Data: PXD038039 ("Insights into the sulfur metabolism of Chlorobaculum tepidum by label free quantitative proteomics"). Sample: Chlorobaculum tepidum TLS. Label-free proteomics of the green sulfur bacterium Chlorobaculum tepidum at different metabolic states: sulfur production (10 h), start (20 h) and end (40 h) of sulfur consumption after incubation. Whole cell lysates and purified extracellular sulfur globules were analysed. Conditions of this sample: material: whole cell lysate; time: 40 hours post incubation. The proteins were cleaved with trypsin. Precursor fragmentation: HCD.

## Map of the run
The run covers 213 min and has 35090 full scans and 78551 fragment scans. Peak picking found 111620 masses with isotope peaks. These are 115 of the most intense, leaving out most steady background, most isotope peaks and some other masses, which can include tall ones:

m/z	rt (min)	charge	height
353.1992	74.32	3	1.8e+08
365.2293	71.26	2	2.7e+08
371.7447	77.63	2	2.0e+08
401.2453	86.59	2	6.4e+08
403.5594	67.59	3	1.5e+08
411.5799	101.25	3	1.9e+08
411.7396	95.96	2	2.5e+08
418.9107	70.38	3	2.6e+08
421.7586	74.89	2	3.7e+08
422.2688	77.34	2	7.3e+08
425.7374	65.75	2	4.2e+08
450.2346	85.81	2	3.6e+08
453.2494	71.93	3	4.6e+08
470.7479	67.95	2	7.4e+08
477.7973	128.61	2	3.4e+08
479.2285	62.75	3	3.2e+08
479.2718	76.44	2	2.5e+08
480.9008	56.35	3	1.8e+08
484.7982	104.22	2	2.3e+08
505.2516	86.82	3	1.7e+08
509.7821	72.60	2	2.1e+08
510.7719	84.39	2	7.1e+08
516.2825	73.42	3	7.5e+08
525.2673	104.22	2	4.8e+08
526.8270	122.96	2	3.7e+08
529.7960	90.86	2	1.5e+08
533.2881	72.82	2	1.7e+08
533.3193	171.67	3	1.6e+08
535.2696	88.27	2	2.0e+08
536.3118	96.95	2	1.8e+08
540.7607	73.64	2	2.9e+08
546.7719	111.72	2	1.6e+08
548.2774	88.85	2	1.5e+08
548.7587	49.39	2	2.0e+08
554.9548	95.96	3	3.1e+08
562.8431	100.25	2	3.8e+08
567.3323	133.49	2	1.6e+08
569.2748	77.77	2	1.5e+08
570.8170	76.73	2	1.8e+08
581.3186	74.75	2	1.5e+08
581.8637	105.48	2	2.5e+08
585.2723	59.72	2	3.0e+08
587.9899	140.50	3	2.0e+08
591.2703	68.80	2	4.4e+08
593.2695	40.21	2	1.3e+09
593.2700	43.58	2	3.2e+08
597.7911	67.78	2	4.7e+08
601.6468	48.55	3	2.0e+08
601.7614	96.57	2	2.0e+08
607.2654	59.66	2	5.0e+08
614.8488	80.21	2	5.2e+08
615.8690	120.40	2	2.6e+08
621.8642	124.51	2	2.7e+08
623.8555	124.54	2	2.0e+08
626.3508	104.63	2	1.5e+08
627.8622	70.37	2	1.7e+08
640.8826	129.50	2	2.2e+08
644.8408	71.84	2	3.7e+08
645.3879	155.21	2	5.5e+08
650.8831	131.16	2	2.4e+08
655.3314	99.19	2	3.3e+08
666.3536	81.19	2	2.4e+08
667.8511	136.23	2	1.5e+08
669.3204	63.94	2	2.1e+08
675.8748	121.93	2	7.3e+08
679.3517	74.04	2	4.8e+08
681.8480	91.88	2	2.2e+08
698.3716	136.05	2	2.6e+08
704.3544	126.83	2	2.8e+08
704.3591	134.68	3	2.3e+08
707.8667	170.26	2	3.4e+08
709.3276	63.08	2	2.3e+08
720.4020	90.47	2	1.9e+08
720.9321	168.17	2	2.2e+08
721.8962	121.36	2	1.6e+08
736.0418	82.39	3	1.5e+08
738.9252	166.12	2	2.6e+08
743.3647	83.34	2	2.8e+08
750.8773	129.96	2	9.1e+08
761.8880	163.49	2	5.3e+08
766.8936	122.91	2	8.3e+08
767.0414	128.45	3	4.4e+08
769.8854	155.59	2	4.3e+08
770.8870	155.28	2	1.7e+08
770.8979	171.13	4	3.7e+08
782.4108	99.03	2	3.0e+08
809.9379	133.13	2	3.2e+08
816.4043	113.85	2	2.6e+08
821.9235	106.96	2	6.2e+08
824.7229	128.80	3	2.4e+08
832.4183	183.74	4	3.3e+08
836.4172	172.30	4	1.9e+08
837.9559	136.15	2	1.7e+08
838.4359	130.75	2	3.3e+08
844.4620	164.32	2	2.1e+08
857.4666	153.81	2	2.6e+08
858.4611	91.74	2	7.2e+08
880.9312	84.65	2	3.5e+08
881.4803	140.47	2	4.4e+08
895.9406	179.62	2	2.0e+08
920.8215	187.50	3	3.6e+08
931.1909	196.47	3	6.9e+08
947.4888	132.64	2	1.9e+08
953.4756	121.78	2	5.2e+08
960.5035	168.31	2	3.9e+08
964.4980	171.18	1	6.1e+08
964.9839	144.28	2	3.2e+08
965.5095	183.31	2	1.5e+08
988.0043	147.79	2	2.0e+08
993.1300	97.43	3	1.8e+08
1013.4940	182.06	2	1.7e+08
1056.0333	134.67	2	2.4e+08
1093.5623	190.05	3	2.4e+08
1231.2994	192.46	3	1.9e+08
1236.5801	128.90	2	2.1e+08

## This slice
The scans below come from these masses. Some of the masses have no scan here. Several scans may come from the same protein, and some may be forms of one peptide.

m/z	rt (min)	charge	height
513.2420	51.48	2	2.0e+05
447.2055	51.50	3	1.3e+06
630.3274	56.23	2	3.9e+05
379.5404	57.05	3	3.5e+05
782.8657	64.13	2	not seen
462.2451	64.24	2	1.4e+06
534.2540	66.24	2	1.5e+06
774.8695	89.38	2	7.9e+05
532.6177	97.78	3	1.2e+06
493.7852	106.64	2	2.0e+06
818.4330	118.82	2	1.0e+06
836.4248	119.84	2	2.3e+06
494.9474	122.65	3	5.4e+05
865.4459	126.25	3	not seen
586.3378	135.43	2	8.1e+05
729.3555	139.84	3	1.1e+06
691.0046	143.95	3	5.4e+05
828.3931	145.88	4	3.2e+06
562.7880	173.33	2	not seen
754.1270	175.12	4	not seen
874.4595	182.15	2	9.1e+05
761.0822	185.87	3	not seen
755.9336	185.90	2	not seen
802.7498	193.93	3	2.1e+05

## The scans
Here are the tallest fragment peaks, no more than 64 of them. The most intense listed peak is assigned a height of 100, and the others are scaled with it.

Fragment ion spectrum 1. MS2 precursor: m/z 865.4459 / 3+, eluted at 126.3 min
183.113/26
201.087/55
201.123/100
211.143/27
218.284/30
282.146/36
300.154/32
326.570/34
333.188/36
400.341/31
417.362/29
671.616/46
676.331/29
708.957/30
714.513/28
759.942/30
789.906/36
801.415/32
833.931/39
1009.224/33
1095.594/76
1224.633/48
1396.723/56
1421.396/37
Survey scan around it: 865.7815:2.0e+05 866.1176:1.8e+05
Annotated peaks:
mz,ion
333.188,y3
1095.594,y10
1224.633,y11
1396.723,y13
833.931,y16^2+
300.154,b3
789.906,y15-17^2+
282.146,b3-18
201.123,a2
201.087,internal AE
Assignment: EVAELGQSIAQATAEHEQAVVVSAR via the M+1 peak [90%]
From: Chromosome partition protein Smc (smc, Q8KBS6)

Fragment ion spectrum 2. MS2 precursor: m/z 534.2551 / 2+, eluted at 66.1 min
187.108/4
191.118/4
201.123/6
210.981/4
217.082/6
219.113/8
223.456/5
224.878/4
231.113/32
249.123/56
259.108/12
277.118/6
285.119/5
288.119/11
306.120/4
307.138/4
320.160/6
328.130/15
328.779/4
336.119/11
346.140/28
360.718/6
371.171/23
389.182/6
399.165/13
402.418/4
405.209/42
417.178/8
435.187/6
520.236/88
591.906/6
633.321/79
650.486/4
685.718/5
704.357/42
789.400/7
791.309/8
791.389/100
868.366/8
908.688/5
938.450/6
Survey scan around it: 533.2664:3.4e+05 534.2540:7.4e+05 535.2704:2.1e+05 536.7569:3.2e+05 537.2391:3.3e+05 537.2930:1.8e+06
Annotated peaks:
mz,ion
405.209,y3
520.236,y4
633.321,y5
704.357,y6
791.389,y7
938.450,y8
277.118,b2
435.187,b4
259.108,b2-18
346.140,b3-18
417.178,b4-18
249.123,a2
217.082,internal DT
Assignment: EFSAIDTER [99%]
From: Chromosome partition protein Smc (smc, Q8KBS6)

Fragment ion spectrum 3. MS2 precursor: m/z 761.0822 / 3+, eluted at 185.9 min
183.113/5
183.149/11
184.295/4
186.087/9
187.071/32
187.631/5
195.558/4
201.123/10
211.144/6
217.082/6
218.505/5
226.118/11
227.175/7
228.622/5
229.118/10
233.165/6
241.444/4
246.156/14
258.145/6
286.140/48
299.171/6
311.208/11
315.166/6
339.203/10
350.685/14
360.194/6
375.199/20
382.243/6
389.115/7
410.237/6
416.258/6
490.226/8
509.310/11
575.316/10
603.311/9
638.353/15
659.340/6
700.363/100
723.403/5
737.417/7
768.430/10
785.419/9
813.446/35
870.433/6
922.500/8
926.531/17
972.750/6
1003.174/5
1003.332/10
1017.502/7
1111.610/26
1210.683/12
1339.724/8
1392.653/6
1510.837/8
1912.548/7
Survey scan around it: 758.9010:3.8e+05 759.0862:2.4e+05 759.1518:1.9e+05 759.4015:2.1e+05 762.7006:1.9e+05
Annotated peaks:
mz,ion
246.156,y2
375.199,y3
490.226,y4
603.311,y5
700.363,y6
350.685,y6^2+
813.446,y7
926.531,y8
1111.610,y10
1210.683,y11
1339.724,y12
187.071,b2
286.140,b3
258.145,a3
183.149,internal IP-28
186.087,internal GQ
201.123,internal VE-28
211.144,internal IP
226.118,internal PAG
227.175,internal LI
229.118,internal VE
299.171,internal GQL
339.203,internal PAGI
410.237,internal PAGIA
509.310,internal PAGIAV
Assignment: DAVFPAGIAVEVGQLIPLDEAR via the M+1 peak [99%]
From: UDP-N-acetylenolpyruvoylglucosamine reductase (murB, Q8KD27)

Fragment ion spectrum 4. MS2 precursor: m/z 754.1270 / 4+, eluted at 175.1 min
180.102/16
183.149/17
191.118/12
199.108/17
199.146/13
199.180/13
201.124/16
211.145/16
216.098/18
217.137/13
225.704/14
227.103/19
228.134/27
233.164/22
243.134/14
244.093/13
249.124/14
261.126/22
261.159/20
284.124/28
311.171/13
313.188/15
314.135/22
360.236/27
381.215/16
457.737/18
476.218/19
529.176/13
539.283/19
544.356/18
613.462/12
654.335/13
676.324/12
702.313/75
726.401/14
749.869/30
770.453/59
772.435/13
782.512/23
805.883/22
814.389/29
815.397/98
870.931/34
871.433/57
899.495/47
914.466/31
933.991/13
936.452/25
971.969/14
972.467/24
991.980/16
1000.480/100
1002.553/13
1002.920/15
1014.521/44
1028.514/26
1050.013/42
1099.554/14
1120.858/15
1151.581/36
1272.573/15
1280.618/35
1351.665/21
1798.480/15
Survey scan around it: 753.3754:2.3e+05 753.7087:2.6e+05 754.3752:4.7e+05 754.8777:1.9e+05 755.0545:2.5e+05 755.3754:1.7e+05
Annotated peaks:
mz,ion
360.236,y3
544.356,y5
770.453,y7
899.495,y8
1014.521,y9
1151.581,y10
1280.618,y11
1351.665,y12
749.869,y13^2+
814.389,y14^2+
870.931,y15^2+
936.452,y16^2+
971.969,y17^2+
1000.480,y18^2+
1050.013,y19^2+
1099.554,y20^2+
261.126,b2
476.218,b4
702.313,b6
815.397,b7
914.466,b8
805.883,y14-17^2+
199.108,internal PE-28
199.146,internal VV
216.098,internal QS
227.103,internal PE
228.134,internal VGA
243.134,internal EI
314.135,internal SPE
871.433,y15^2+ 13C
972.467,y17^2+ 13C
Assignment: LM[Oxidation]QSPEIVVGAMLEFAEHDEPEAIGKR via the M+1 peak [99%]
From: UDP-N-acetylenolpyruvoylglucosamine reductase (murB, Q8KD27)

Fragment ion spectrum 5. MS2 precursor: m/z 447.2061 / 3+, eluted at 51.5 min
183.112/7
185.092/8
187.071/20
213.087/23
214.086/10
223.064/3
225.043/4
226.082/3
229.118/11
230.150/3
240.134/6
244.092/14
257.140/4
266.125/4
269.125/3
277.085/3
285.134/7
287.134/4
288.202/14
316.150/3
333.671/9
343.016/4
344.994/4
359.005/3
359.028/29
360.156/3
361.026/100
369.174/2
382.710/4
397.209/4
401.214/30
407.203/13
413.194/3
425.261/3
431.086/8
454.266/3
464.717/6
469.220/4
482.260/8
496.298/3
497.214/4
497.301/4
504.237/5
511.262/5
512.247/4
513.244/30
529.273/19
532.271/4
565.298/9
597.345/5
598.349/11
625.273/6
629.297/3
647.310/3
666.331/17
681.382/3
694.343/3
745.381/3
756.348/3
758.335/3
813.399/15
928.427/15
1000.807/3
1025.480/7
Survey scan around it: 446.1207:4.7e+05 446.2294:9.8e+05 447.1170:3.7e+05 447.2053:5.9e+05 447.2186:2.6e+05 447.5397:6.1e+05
Annotated peaks:
mz,ion
401.214,y3
529.273,y4
666.331,y5
333.671,y5^2+
813.399,y6
407.203,y6^2+
928.427,y7
464.717,y7^2+
1025.480,y8
513.244,y8^2+
187.071,b2
244.092,b3
287.134,y2-17
511.262,y4-18
512.247,y4-17
504.237,y8-18^2+
226.082,b3-18
360.156,internal PDF
413.194,internal FHQ
497.214,internal PDFH
625.273,internal PDFHQ
Assignment: GEGAPDFHQPER [99%]
From: UDP-N-acetylenolpyruvoylglucosamine reductase (murB, Q8KD27)

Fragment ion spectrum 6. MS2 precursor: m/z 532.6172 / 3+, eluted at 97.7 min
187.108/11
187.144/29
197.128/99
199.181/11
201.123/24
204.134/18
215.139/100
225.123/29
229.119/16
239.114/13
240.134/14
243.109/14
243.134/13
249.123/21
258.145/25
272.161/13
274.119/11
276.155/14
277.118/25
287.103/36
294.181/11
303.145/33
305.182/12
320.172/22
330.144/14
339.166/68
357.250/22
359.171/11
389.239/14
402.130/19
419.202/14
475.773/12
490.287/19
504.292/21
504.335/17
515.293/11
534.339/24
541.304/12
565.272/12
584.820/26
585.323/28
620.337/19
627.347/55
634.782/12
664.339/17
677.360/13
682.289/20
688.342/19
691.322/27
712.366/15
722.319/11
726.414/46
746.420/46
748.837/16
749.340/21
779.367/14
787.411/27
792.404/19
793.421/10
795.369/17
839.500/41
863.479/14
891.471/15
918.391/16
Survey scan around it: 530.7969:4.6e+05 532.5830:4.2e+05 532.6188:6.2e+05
Annotated peaks:
mz,ion
276.155,y2
389.239,y3
490.287,y4
627.347,y5
726.414,y6
839.500,y7
541.304,y9^2+
584.820,y10^2+
620.337,y11^2+
677.360,y12^2+
243.134,b2
258.145,y2-18
475.773,y8-17^2+
225.123,b2-18
339.166,b3-18
215.139,a2
330.144,internal SNQ
585.323,y10^2+ 13C
Assignment: ELNASNQLVHTLEK [99%]
From: Chromosome partition protein Smc (smc, Q8KBS6)

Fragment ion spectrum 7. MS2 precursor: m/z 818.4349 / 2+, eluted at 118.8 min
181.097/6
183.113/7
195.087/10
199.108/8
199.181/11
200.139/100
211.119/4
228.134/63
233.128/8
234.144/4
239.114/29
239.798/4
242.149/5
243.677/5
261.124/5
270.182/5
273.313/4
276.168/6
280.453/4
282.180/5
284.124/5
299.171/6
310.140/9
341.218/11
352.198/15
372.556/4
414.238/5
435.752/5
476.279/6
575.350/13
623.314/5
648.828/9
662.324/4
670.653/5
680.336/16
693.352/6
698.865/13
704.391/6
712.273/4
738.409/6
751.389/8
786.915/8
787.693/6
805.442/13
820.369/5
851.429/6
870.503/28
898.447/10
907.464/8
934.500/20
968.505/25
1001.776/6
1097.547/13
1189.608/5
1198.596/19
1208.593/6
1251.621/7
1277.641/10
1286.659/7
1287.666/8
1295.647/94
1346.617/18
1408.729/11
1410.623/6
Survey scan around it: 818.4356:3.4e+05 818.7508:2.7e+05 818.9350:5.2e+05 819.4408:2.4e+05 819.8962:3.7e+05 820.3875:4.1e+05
Annotated peaks:
mz,ion
276.168,y2
476.279,y4
575.350,y5
704.391,y6
805.442,y7
968.505,y8
1097.547,y9
1198.596,y10
1295.647,y11
1408.729,y12
228.134,b2
341.218,b3
1277.641,y11-18
200.139,a2
181.097,internal PT-18
199.108,internal PT
Assignment: NILPTEYTEVTVTR [99%]
From: Chromosome partition protein Smc (smc, Q8KBS6)

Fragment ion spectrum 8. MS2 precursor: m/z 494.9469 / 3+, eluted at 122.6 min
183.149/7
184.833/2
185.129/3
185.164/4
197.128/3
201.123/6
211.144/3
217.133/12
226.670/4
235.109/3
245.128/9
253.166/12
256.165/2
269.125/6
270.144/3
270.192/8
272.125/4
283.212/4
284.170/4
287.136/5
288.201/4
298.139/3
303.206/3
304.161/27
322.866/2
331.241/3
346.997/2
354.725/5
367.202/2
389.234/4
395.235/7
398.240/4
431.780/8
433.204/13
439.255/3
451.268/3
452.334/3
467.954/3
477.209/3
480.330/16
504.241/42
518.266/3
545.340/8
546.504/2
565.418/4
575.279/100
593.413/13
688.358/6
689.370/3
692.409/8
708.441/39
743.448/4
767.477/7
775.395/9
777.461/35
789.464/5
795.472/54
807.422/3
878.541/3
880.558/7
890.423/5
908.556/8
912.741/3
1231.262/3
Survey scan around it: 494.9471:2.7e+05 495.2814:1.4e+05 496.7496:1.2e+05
Annotated peaks:
mz,ion
304.161,y2
433.204,y3
504.241,y4
575.279,y5
688.358,y6
775.395,y7
890.423,y8
270.192,b2
480.330,b4
593.413,b5
708.441,b6
354.725,b6^2+
795.472,b7
398.240,b7^2+
908.556,b8
287.136,y2-17
253.166,b2-17
288.201,b5-18^2+
777.461,b7-18
389.234,b7-18^2+
452.334,a4
565.418,a5
767.477,a7
880.558,a8
183.149,internal PL-28
185.129,internal IA
201.123,internal SI
211.144,internal PL
256.165,internal IAA
272.125,internal AAE
439.255,internal PLLD
Assignment: LRPLLDSIAAEER [99%]
From: Chromosome partition protein Smc (smc, Q8KBS6)

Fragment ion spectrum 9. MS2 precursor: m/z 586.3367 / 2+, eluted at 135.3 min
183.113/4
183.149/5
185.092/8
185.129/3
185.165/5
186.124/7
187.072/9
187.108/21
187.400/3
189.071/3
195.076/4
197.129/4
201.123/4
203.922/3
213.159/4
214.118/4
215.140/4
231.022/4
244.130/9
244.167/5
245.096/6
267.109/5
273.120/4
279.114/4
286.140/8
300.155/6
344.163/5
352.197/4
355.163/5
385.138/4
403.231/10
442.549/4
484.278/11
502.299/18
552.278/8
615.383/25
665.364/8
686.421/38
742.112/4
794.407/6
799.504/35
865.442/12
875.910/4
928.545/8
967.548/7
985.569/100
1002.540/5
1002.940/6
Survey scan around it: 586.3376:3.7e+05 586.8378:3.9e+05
Annotated peaks:
mz,ion
403.231,y3
502.299,y4
615.383,y5
686.421,y6
799.504,y7
928.545,y8
985.569,y9
187.108,b2
244.130,b3
273.120,y2-17
484.278,y9-18^2+
355.163,b4-18
185.129,internal LA
185.165,internal LV-28
187.072,internal GE
213.159,internal LV
286.140,internal VGE
300.155,internal GEL
Assignment: SVGELALVLDR [99%]
From: UDP-N-acetylenolpyruvoylglucosamine reductase (murB, Q8KD27)

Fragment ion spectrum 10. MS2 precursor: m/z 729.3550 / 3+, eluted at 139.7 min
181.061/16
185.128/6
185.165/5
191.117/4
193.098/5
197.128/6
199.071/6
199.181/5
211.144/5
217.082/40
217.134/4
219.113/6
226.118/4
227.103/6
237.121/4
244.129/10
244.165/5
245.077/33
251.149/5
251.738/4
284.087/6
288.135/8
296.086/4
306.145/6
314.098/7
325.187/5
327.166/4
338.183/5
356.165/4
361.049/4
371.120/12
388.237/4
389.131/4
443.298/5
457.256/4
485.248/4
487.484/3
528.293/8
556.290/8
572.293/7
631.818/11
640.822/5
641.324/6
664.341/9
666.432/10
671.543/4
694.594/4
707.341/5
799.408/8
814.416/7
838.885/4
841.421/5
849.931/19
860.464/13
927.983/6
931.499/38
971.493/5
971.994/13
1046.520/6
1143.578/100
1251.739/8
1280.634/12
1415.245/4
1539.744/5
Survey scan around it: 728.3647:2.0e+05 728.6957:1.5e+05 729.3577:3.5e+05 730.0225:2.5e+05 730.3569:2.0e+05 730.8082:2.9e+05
Annotated peaks:
mz,ion
664.341,y6
860.464,y8
931.499,y9
1046.520,y10
1143.578,y11
572.293,y11^2+
1280.634,y12
640.822,y12^2+
814.416,y15^2+
849.931,y16^2+
927.983,y18^2+
971.493,y19^2+
245.077,b2
389.131,b4
631.818,y12-18^2+
841.421,y16-17^2+
314.098,b3-18
371.120,b4-18
217.082,a2
191.117,internal AF-28
197.128,internal PV
219.113,internal AF
226.118,internal SGV-18
244.129,internal SGV
251.149,internal LH
288.135,internal AFS-18
306.145,internal AFS
325.187,internal APVG
338.183,internal SLH
485.248,internal FSLH
641.324,y12^2+ 13C
Assignment: DESGVAFSLHPDAPVGAFVDR [99%]
From: UDP-N-acetylenolpyruvoylglucosamine reductase (murB, Q8KD27)

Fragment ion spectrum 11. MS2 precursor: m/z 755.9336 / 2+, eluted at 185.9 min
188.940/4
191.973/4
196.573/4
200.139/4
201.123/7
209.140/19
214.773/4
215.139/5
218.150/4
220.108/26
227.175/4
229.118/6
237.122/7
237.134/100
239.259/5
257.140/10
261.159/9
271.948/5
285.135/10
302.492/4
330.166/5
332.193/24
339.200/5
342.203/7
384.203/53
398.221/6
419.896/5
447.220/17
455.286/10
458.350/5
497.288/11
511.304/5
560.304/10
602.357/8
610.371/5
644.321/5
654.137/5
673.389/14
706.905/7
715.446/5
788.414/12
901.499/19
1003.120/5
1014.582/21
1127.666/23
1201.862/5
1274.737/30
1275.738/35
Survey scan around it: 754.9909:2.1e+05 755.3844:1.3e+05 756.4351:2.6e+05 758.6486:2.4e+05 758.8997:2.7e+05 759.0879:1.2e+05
Annotated peaks:
mz,ion
218.150,y2
332.193,y4
447.220,y5
560.304,y6
673.389,y7
788.414,y8
901.499,y9
1014.582,y10
1127.666,y11
1274.737,y12
237.134,b2
384.203,b3
497.288,b4
610.371,b5
200.139,y2-18
201.123,y2-17
209.140,a2
227.175,internal LI
229.118,internal LD
257.140,internal HF-28
261.159,internal FL
285.135,internal HF
342.203,internal ILD
398.221,internal HFL
455.286,internal LILD
511.304,internal HFLI
1275.738,y12 13C
Assignment: VHFLILDLIDGGAK [99%]
From: Chromosome partition protein Smc (smc, Q8KBS6)

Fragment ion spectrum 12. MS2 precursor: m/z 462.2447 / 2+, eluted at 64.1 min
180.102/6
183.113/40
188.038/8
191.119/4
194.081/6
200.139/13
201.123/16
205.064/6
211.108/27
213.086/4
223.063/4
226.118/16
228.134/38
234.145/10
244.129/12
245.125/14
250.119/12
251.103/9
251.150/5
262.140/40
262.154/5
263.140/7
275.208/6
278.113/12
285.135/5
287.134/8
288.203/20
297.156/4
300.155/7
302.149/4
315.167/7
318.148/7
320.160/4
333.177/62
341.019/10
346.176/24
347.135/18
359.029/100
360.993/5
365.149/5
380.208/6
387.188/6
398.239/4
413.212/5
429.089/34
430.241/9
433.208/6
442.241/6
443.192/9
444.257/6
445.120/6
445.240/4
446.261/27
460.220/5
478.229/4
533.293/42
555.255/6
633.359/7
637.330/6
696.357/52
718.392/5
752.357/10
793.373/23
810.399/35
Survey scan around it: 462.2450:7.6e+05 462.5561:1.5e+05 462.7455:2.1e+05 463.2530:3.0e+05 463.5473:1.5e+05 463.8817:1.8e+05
Annotated peaks:
mz,ion
262.140,y2
333.177,y3
446.261,y4
533.293,y5
696.357,y6
810.399,y7
228.134,b2
478.229,b4
244.129,y2-18
315.167,y3-18
793.373,y7-17
211.108,b2-17
460.220,b4-18
200.139,a2
183.113,internal SI-18
201.123,internal SI
250.119,internal NY-28
251.103,internal YS
278.113,internal NY
300.155,internal IAD
347.135,internal NYS-18
365.149,internal NYS
387.188,internal SIAD
Assignment: LNYSIADK [99%]
From: Chromosome partition protein Smc (smc, Q8KBS6)

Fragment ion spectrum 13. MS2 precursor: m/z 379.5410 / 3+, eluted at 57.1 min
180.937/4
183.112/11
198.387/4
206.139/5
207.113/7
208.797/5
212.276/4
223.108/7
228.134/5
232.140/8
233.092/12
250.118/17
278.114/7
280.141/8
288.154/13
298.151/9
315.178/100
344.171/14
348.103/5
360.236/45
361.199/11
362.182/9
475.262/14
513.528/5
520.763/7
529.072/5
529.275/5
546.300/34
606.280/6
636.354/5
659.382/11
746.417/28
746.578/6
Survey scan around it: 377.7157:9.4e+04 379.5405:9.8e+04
Relative to scan 12, the neutral mass is about 213.13 Da heavier. Recurring here: that scan's b2. Shifted by that mass: scan 12's y2 to 475.262 (y4 here), y3 to 546.300 (y5 here), y4 to 659.382 (y6 here), y5 to 746.417 (y7 here).
Annotated peaks:
mz,ion
232.140,y2
360.236,y3
475.262,y4
546.300,y5
659.382,y6
746.417,y7
228.134,b2
529.275,y5-17
Assignment: LNYSIADKGR [99%]
From: Chromosome partition protein Smc (smc, Q8KBS6)

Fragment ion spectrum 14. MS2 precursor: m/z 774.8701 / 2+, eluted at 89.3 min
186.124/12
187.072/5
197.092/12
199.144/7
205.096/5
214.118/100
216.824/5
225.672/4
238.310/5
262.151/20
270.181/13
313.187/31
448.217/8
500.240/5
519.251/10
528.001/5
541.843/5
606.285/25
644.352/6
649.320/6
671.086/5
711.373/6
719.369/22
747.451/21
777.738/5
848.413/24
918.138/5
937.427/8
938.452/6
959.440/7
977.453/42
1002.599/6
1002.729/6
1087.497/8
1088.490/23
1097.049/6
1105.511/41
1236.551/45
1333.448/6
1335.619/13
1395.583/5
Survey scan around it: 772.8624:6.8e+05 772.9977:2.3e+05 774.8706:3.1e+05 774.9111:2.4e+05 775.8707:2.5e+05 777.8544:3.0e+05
Annotated peaks:
mz,ion
262.151,y2
448.217,y4
519.251,y5
606.285,y6
719.369,y7
848.413,y8
977.453,y9
1105.511,y10
1236.551,y11
1335.619,y12
214.118,b2
313.187,b3
959.440,y9-18
1087.497,y10-18
1088.490,y10-17
197.092,b2-17
186.124,a2
187.072,internal GE
Assignment: VNVMQEELSAGESR [99%]
From: Chromosome partition protein Smc (smc, Q8KBS6)

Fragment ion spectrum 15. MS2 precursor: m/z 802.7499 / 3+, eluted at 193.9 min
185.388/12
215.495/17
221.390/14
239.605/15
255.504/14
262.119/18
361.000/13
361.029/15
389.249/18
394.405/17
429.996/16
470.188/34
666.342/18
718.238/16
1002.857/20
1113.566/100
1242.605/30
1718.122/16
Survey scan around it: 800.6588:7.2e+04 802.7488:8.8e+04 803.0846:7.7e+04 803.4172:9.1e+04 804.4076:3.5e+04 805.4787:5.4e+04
Annotated peaks:
mz,ion
389.249,y3
1113.566,y9
1242.605,y10
262.119,b3
Assignment: GFGIELSYALLEPFIHDDTLR [60%]
From: UDP-N-acetylenolpyruvoylglucosamine reductase (murB, Q8KD27), if the peptide is right

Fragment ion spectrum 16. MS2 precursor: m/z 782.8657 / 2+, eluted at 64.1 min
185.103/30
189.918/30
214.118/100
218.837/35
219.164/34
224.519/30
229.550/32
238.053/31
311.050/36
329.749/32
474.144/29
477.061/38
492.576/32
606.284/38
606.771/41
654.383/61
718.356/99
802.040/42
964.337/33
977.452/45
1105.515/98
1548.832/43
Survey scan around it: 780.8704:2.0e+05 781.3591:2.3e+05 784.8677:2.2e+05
Compared with scan 14, the neutral mass is about 15.99 Da heavier. The peaks in common include that scan's b2, y6, y9 and y10.
Annotated peaks:
mz,ion
606.284,y6
977.452,y9
1105.515,y10
214.118,b2
Assignment: VNVM[Oxidation]QEELSAGESR [90%]
From: Chromosome partition protein Smc (smc, Q8KBS6)

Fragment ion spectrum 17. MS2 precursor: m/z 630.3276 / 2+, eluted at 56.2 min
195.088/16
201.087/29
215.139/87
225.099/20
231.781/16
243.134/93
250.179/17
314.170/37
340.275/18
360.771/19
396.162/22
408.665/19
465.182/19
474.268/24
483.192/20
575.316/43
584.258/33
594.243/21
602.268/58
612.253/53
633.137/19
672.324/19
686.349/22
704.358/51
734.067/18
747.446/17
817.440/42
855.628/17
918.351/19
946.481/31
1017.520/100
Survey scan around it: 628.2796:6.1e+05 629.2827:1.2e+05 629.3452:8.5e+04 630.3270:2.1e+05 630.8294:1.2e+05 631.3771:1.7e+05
Annotated peaks:
mz,ion
474.268,y4
575.316,y5
704.358,y6
817.440,y7
946.481,y8
1017.520,y9
243.134,b2
314.170,b3
686.349,y6-18
215.139,a2
201.087,internal EA
Assignment: IEAEIETAQQK [99%]
From: Chromosome partition protein Smc (smc, Q8KBS6)

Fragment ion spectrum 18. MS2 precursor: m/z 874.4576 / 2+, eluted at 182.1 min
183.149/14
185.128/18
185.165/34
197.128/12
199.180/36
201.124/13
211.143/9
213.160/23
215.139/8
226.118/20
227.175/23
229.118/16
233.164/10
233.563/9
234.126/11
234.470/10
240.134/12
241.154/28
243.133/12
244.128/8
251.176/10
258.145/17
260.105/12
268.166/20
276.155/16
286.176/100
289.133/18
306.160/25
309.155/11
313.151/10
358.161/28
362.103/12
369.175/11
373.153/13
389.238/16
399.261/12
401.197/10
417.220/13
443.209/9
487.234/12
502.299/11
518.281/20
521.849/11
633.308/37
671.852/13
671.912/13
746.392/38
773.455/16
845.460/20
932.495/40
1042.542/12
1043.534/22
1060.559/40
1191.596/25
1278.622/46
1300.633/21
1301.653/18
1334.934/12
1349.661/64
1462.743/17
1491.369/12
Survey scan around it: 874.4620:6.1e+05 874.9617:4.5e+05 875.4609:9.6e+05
Annotated peaks:
mz,ion
276.155,y2
389.238,y3
518.281,y4
633.308,y5
746.392,y6
845.460,y7
932.495,y8
1060.559,y9
1191.596,y10
1278.622,y11
1349.661,y12
1462.743,y13
286.176,b3
399.261,b4
258.145,y2-18
1042.542,y9-18
1043.534,y9-17
268.166,b3-18
185.128,internal AL
185.165,internal VL-28
199.180,internal LI-28
201.124,internal LD-28
213.160,internal VL
215.139,internal EL-28
227.175,internal LI
229.118,internal LD
243.133,internal EL
260.105,internal MQ
358.161,internal LDE
Assignment: TALIASMQSVLDELEK [98%]
From: Chromosome partition protein Smc (smc, Q8KBS6)

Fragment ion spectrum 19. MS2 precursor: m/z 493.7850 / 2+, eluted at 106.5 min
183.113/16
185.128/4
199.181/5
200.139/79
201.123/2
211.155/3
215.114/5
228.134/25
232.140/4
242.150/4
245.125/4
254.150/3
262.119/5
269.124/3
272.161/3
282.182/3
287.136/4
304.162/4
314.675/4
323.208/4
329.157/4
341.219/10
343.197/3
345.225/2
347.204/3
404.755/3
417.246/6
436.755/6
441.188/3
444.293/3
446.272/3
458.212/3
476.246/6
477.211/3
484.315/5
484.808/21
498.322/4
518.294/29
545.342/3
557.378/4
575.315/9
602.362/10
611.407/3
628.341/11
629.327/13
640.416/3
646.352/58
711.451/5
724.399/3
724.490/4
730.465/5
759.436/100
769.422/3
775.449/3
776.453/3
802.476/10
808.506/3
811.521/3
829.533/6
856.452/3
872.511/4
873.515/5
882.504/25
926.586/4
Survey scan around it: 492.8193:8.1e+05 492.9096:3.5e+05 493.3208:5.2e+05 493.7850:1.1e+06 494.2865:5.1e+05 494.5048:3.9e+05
Annotated peaks:
mz,ion
304.162,y2
417.246,y3
518.294,y4
646.352,y5
759.436,y6
228.134,b2
341.219,b3
287.136,y2-17
628.341,y5-18
629.327,y5-17
314.675,y5-18^2+
323.208,b3-18
200.139,a2
242.150,internal LQ
343.197,internal LQT
Assignment: NLLQTIER [99%]
From: Chromosome partition protein Smc (smc, Q8KBS6)

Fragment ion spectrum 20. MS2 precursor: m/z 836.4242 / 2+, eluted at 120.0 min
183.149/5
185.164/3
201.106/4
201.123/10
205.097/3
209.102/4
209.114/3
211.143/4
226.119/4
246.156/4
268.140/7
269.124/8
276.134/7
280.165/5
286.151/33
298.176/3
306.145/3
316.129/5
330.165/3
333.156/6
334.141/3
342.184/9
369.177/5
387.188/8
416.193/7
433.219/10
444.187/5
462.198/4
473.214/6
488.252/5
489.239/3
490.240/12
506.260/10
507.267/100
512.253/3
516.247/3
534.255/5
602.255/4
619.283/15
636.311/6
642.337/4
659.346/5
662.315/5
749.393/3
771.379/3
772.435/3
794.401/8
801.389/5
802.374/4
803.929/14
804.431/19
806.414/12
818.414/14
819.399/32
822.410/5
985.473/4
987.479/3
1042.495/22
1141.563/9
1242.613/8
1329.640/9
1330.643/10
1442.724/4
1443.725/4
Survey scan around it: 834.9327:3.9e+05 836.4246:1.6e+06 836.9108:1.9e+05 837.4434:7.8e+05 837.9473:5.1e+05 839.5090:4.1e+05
Annotated peaks:
mz,ion
246.156,y2
489.239,y5
659.346,y7
822.410,y8
985.473,y9
1042.495,y10
1141.563,y11
1242.613,y12
1329.640,y13
1442.724,y14
342.184,b3
512.253,b5-18
201.106,a2
1330.643,y13 13C
1443.725,y14 13C
Assignment: MPLSTVGYYGIGGEAR via the M+1 peak [90%]
From: UDP-N-acetylenolpyruvoylglucosamine reductase (murB, Q8KD27)

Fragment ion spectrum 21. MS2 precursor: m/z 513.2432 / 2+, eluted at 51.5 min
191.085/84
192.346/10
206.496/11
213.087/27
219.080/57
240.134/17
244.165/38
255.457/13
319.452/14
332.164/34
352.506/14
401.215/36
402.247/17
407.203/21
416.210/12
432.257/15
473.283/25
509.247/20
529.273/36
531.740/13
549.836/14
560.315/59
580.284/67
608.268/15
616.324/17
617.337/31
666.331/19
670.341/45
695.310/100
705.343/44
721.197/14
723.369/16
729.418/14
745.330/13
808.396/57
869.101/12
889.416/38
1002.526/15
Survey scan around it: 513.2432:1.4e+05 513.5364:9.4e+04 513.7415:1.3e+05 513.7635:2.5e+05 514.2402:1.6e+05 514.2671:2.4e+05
Compared with scan 5, this peptide measures about 314.12 Da lighter. The two peak together, so the shorter may have broken off the longer in the ion source. Shared peaks include that scan's y3, y4, y5 and y6^2+.
Annotated peaks:
mz,ion
401.215,y3
529.273,y4
666.331,y5
407.203,y6^2+
213.087,b2
332.164,a3
Assignment: PDFHQPER [98%]
From: UDP-N-acetylenolpyruvoylglucosamine reductase (murB, Q8KD27)

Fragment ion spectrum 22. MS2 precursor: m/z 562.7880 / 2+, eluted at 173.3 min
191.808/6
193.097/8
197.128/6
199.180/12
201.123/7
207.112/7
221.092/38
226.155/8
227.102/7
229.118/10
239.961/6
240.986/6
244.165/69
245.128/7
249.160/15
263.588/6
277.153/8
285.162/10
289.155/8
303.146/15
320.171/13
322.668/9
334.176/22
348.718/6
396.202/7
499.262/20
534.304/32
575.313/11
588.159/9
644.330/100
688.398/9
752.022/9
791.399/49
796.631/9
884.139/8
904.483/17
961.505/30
Annotated peaks:
mz,ion
644.330,y4
322.668,y4^2+
791.399,y5
396.202,y5^2+
904.483,y6
961.505,y7
221.092,b2
334.176,b3
193.097,a2
245.128,internal FP
Assignment: YGLFPWWR [99%]
From: UDP-N-acetylenolpyruvoylglucosamine reductase (murB, Q8KD27)

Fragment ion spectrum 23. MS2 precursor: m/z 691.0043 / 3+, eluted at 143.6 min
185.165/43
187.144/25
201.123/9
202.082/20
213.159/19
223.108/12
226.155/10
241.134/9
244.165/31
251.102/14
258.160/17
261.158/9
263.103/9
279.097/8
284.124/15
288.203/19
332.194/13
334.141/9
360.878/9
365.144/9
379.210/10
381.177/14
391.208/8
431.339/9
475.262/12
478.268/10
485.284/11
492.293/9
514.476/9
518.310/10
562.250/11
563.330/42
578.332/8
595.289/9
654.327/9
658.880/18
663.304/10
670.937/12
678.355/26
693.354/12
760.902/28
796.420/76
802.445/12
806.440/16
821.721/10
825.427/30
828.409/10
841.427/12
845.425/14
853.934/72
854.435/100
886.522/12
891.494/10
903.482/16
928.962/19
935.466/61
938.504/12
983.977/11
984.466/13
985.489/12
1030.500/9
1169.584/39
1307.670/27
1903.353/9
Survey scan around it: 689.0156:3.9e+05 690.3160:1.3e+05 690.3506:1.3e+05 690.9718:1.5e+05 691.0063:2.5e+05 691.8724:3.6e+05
Annotated peaks:
mz,ion
379.210,y3
492.293,y4
563.330,y5
678.355,y6
825.427,y7
938.504,y8
1307.670,y12
760.902,y14^2+
796.420,y15^2+
853.934,y16^2+
935.466,y17^2+
202.082,b2
365.144,b3
475.262,y4-17
845.425,y16-17^2+
334.141,internal FDA
854.435,y16^2+ 13C
Assignment: NSYDAGRPSGQIFDALGFR [99%]
From: UDP-N-acetylenolpyruvoylglucosamine reductase (murB, Q8KD27)

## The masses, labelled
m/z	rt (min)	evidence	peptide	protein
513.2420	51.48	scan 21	PDFHQPER	murB
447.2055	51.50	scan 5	GEGAPDFHQPER	murB
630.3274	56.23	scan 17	IEAEIETAQQK	smc
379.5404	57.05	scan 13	LNYSIADKGR	smc
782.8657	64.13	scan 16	VNVM[Oxidation]QEELSAGESR	smc
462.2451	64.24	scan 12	LNYSIADK	smc
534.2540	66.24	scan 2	EFSAIDTER	smc
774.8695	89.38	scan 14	VNVMQEELSAGESR	smc
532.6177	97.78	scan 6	ELNASNQLVHTLEK	smc
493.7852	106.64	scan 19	NLLQTIER	smc
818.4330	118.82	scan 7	NILPTEYTEVTVTR	smc
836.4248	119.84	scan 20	MPLSTVGYYGIGGEAR via the M+1 peak	murB
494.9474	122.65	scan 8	LRPLLDSIAAEER	smc
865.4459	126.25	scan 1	EVAELGQSIAQATAEHEQAVVVSAR via the M+1 peak	smc
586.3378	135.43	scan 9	SVGELALVLDR	murB
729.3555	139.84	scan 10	DESGVAFSLHPDAPVGAFVDR	murB
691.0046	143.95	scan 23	NSYDAGRPSGQIFDALGFR	murB
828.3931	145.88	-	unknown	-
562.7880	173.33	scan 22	YGLFPWWR	murB
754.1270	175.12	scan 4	LM[Oxidation]QSPEIVVGAMLEFAEHDEPEAIGKR via the M+1 peak	murB
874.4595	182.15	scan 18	TALIASMQSVLDELEK	smc
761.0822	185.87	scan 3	DAVFPAGIAVEVGQLIPLDEAR via the M+1 peak	murB
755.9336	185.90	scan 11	VHFLILDLIDGGAK	smc
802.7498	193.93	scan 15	GFGIELSYALLEPFIHDDTLR (uncertain)	murB, if the peptide is right

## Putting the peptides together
- Scans 1, 2, 6, 7, 8, 11, 12, 13, 14, 16, 17, 18 and 19: 12 peptides of Chromosome partition protein Smc (smc, Q8KBS6). These scans cover residues 89-102, 241-253, 289-302, 313-330, 574-587, 701-709, 750-765, 773-797 and 853-877 of its 1183 residues.
- Scans 3, 4, 5, 9, 10, 20, 21, 22 and 23: 9 peptides of UDP-N-acetylenolpyruvoylglucosamine reductase (murB, Q8KD27). These scans cover residues 14-29, 36-46, 172-198, 223-241, 351-372, 386-406 and 504-523 of its 530 residues. Scan 15 may belong here too.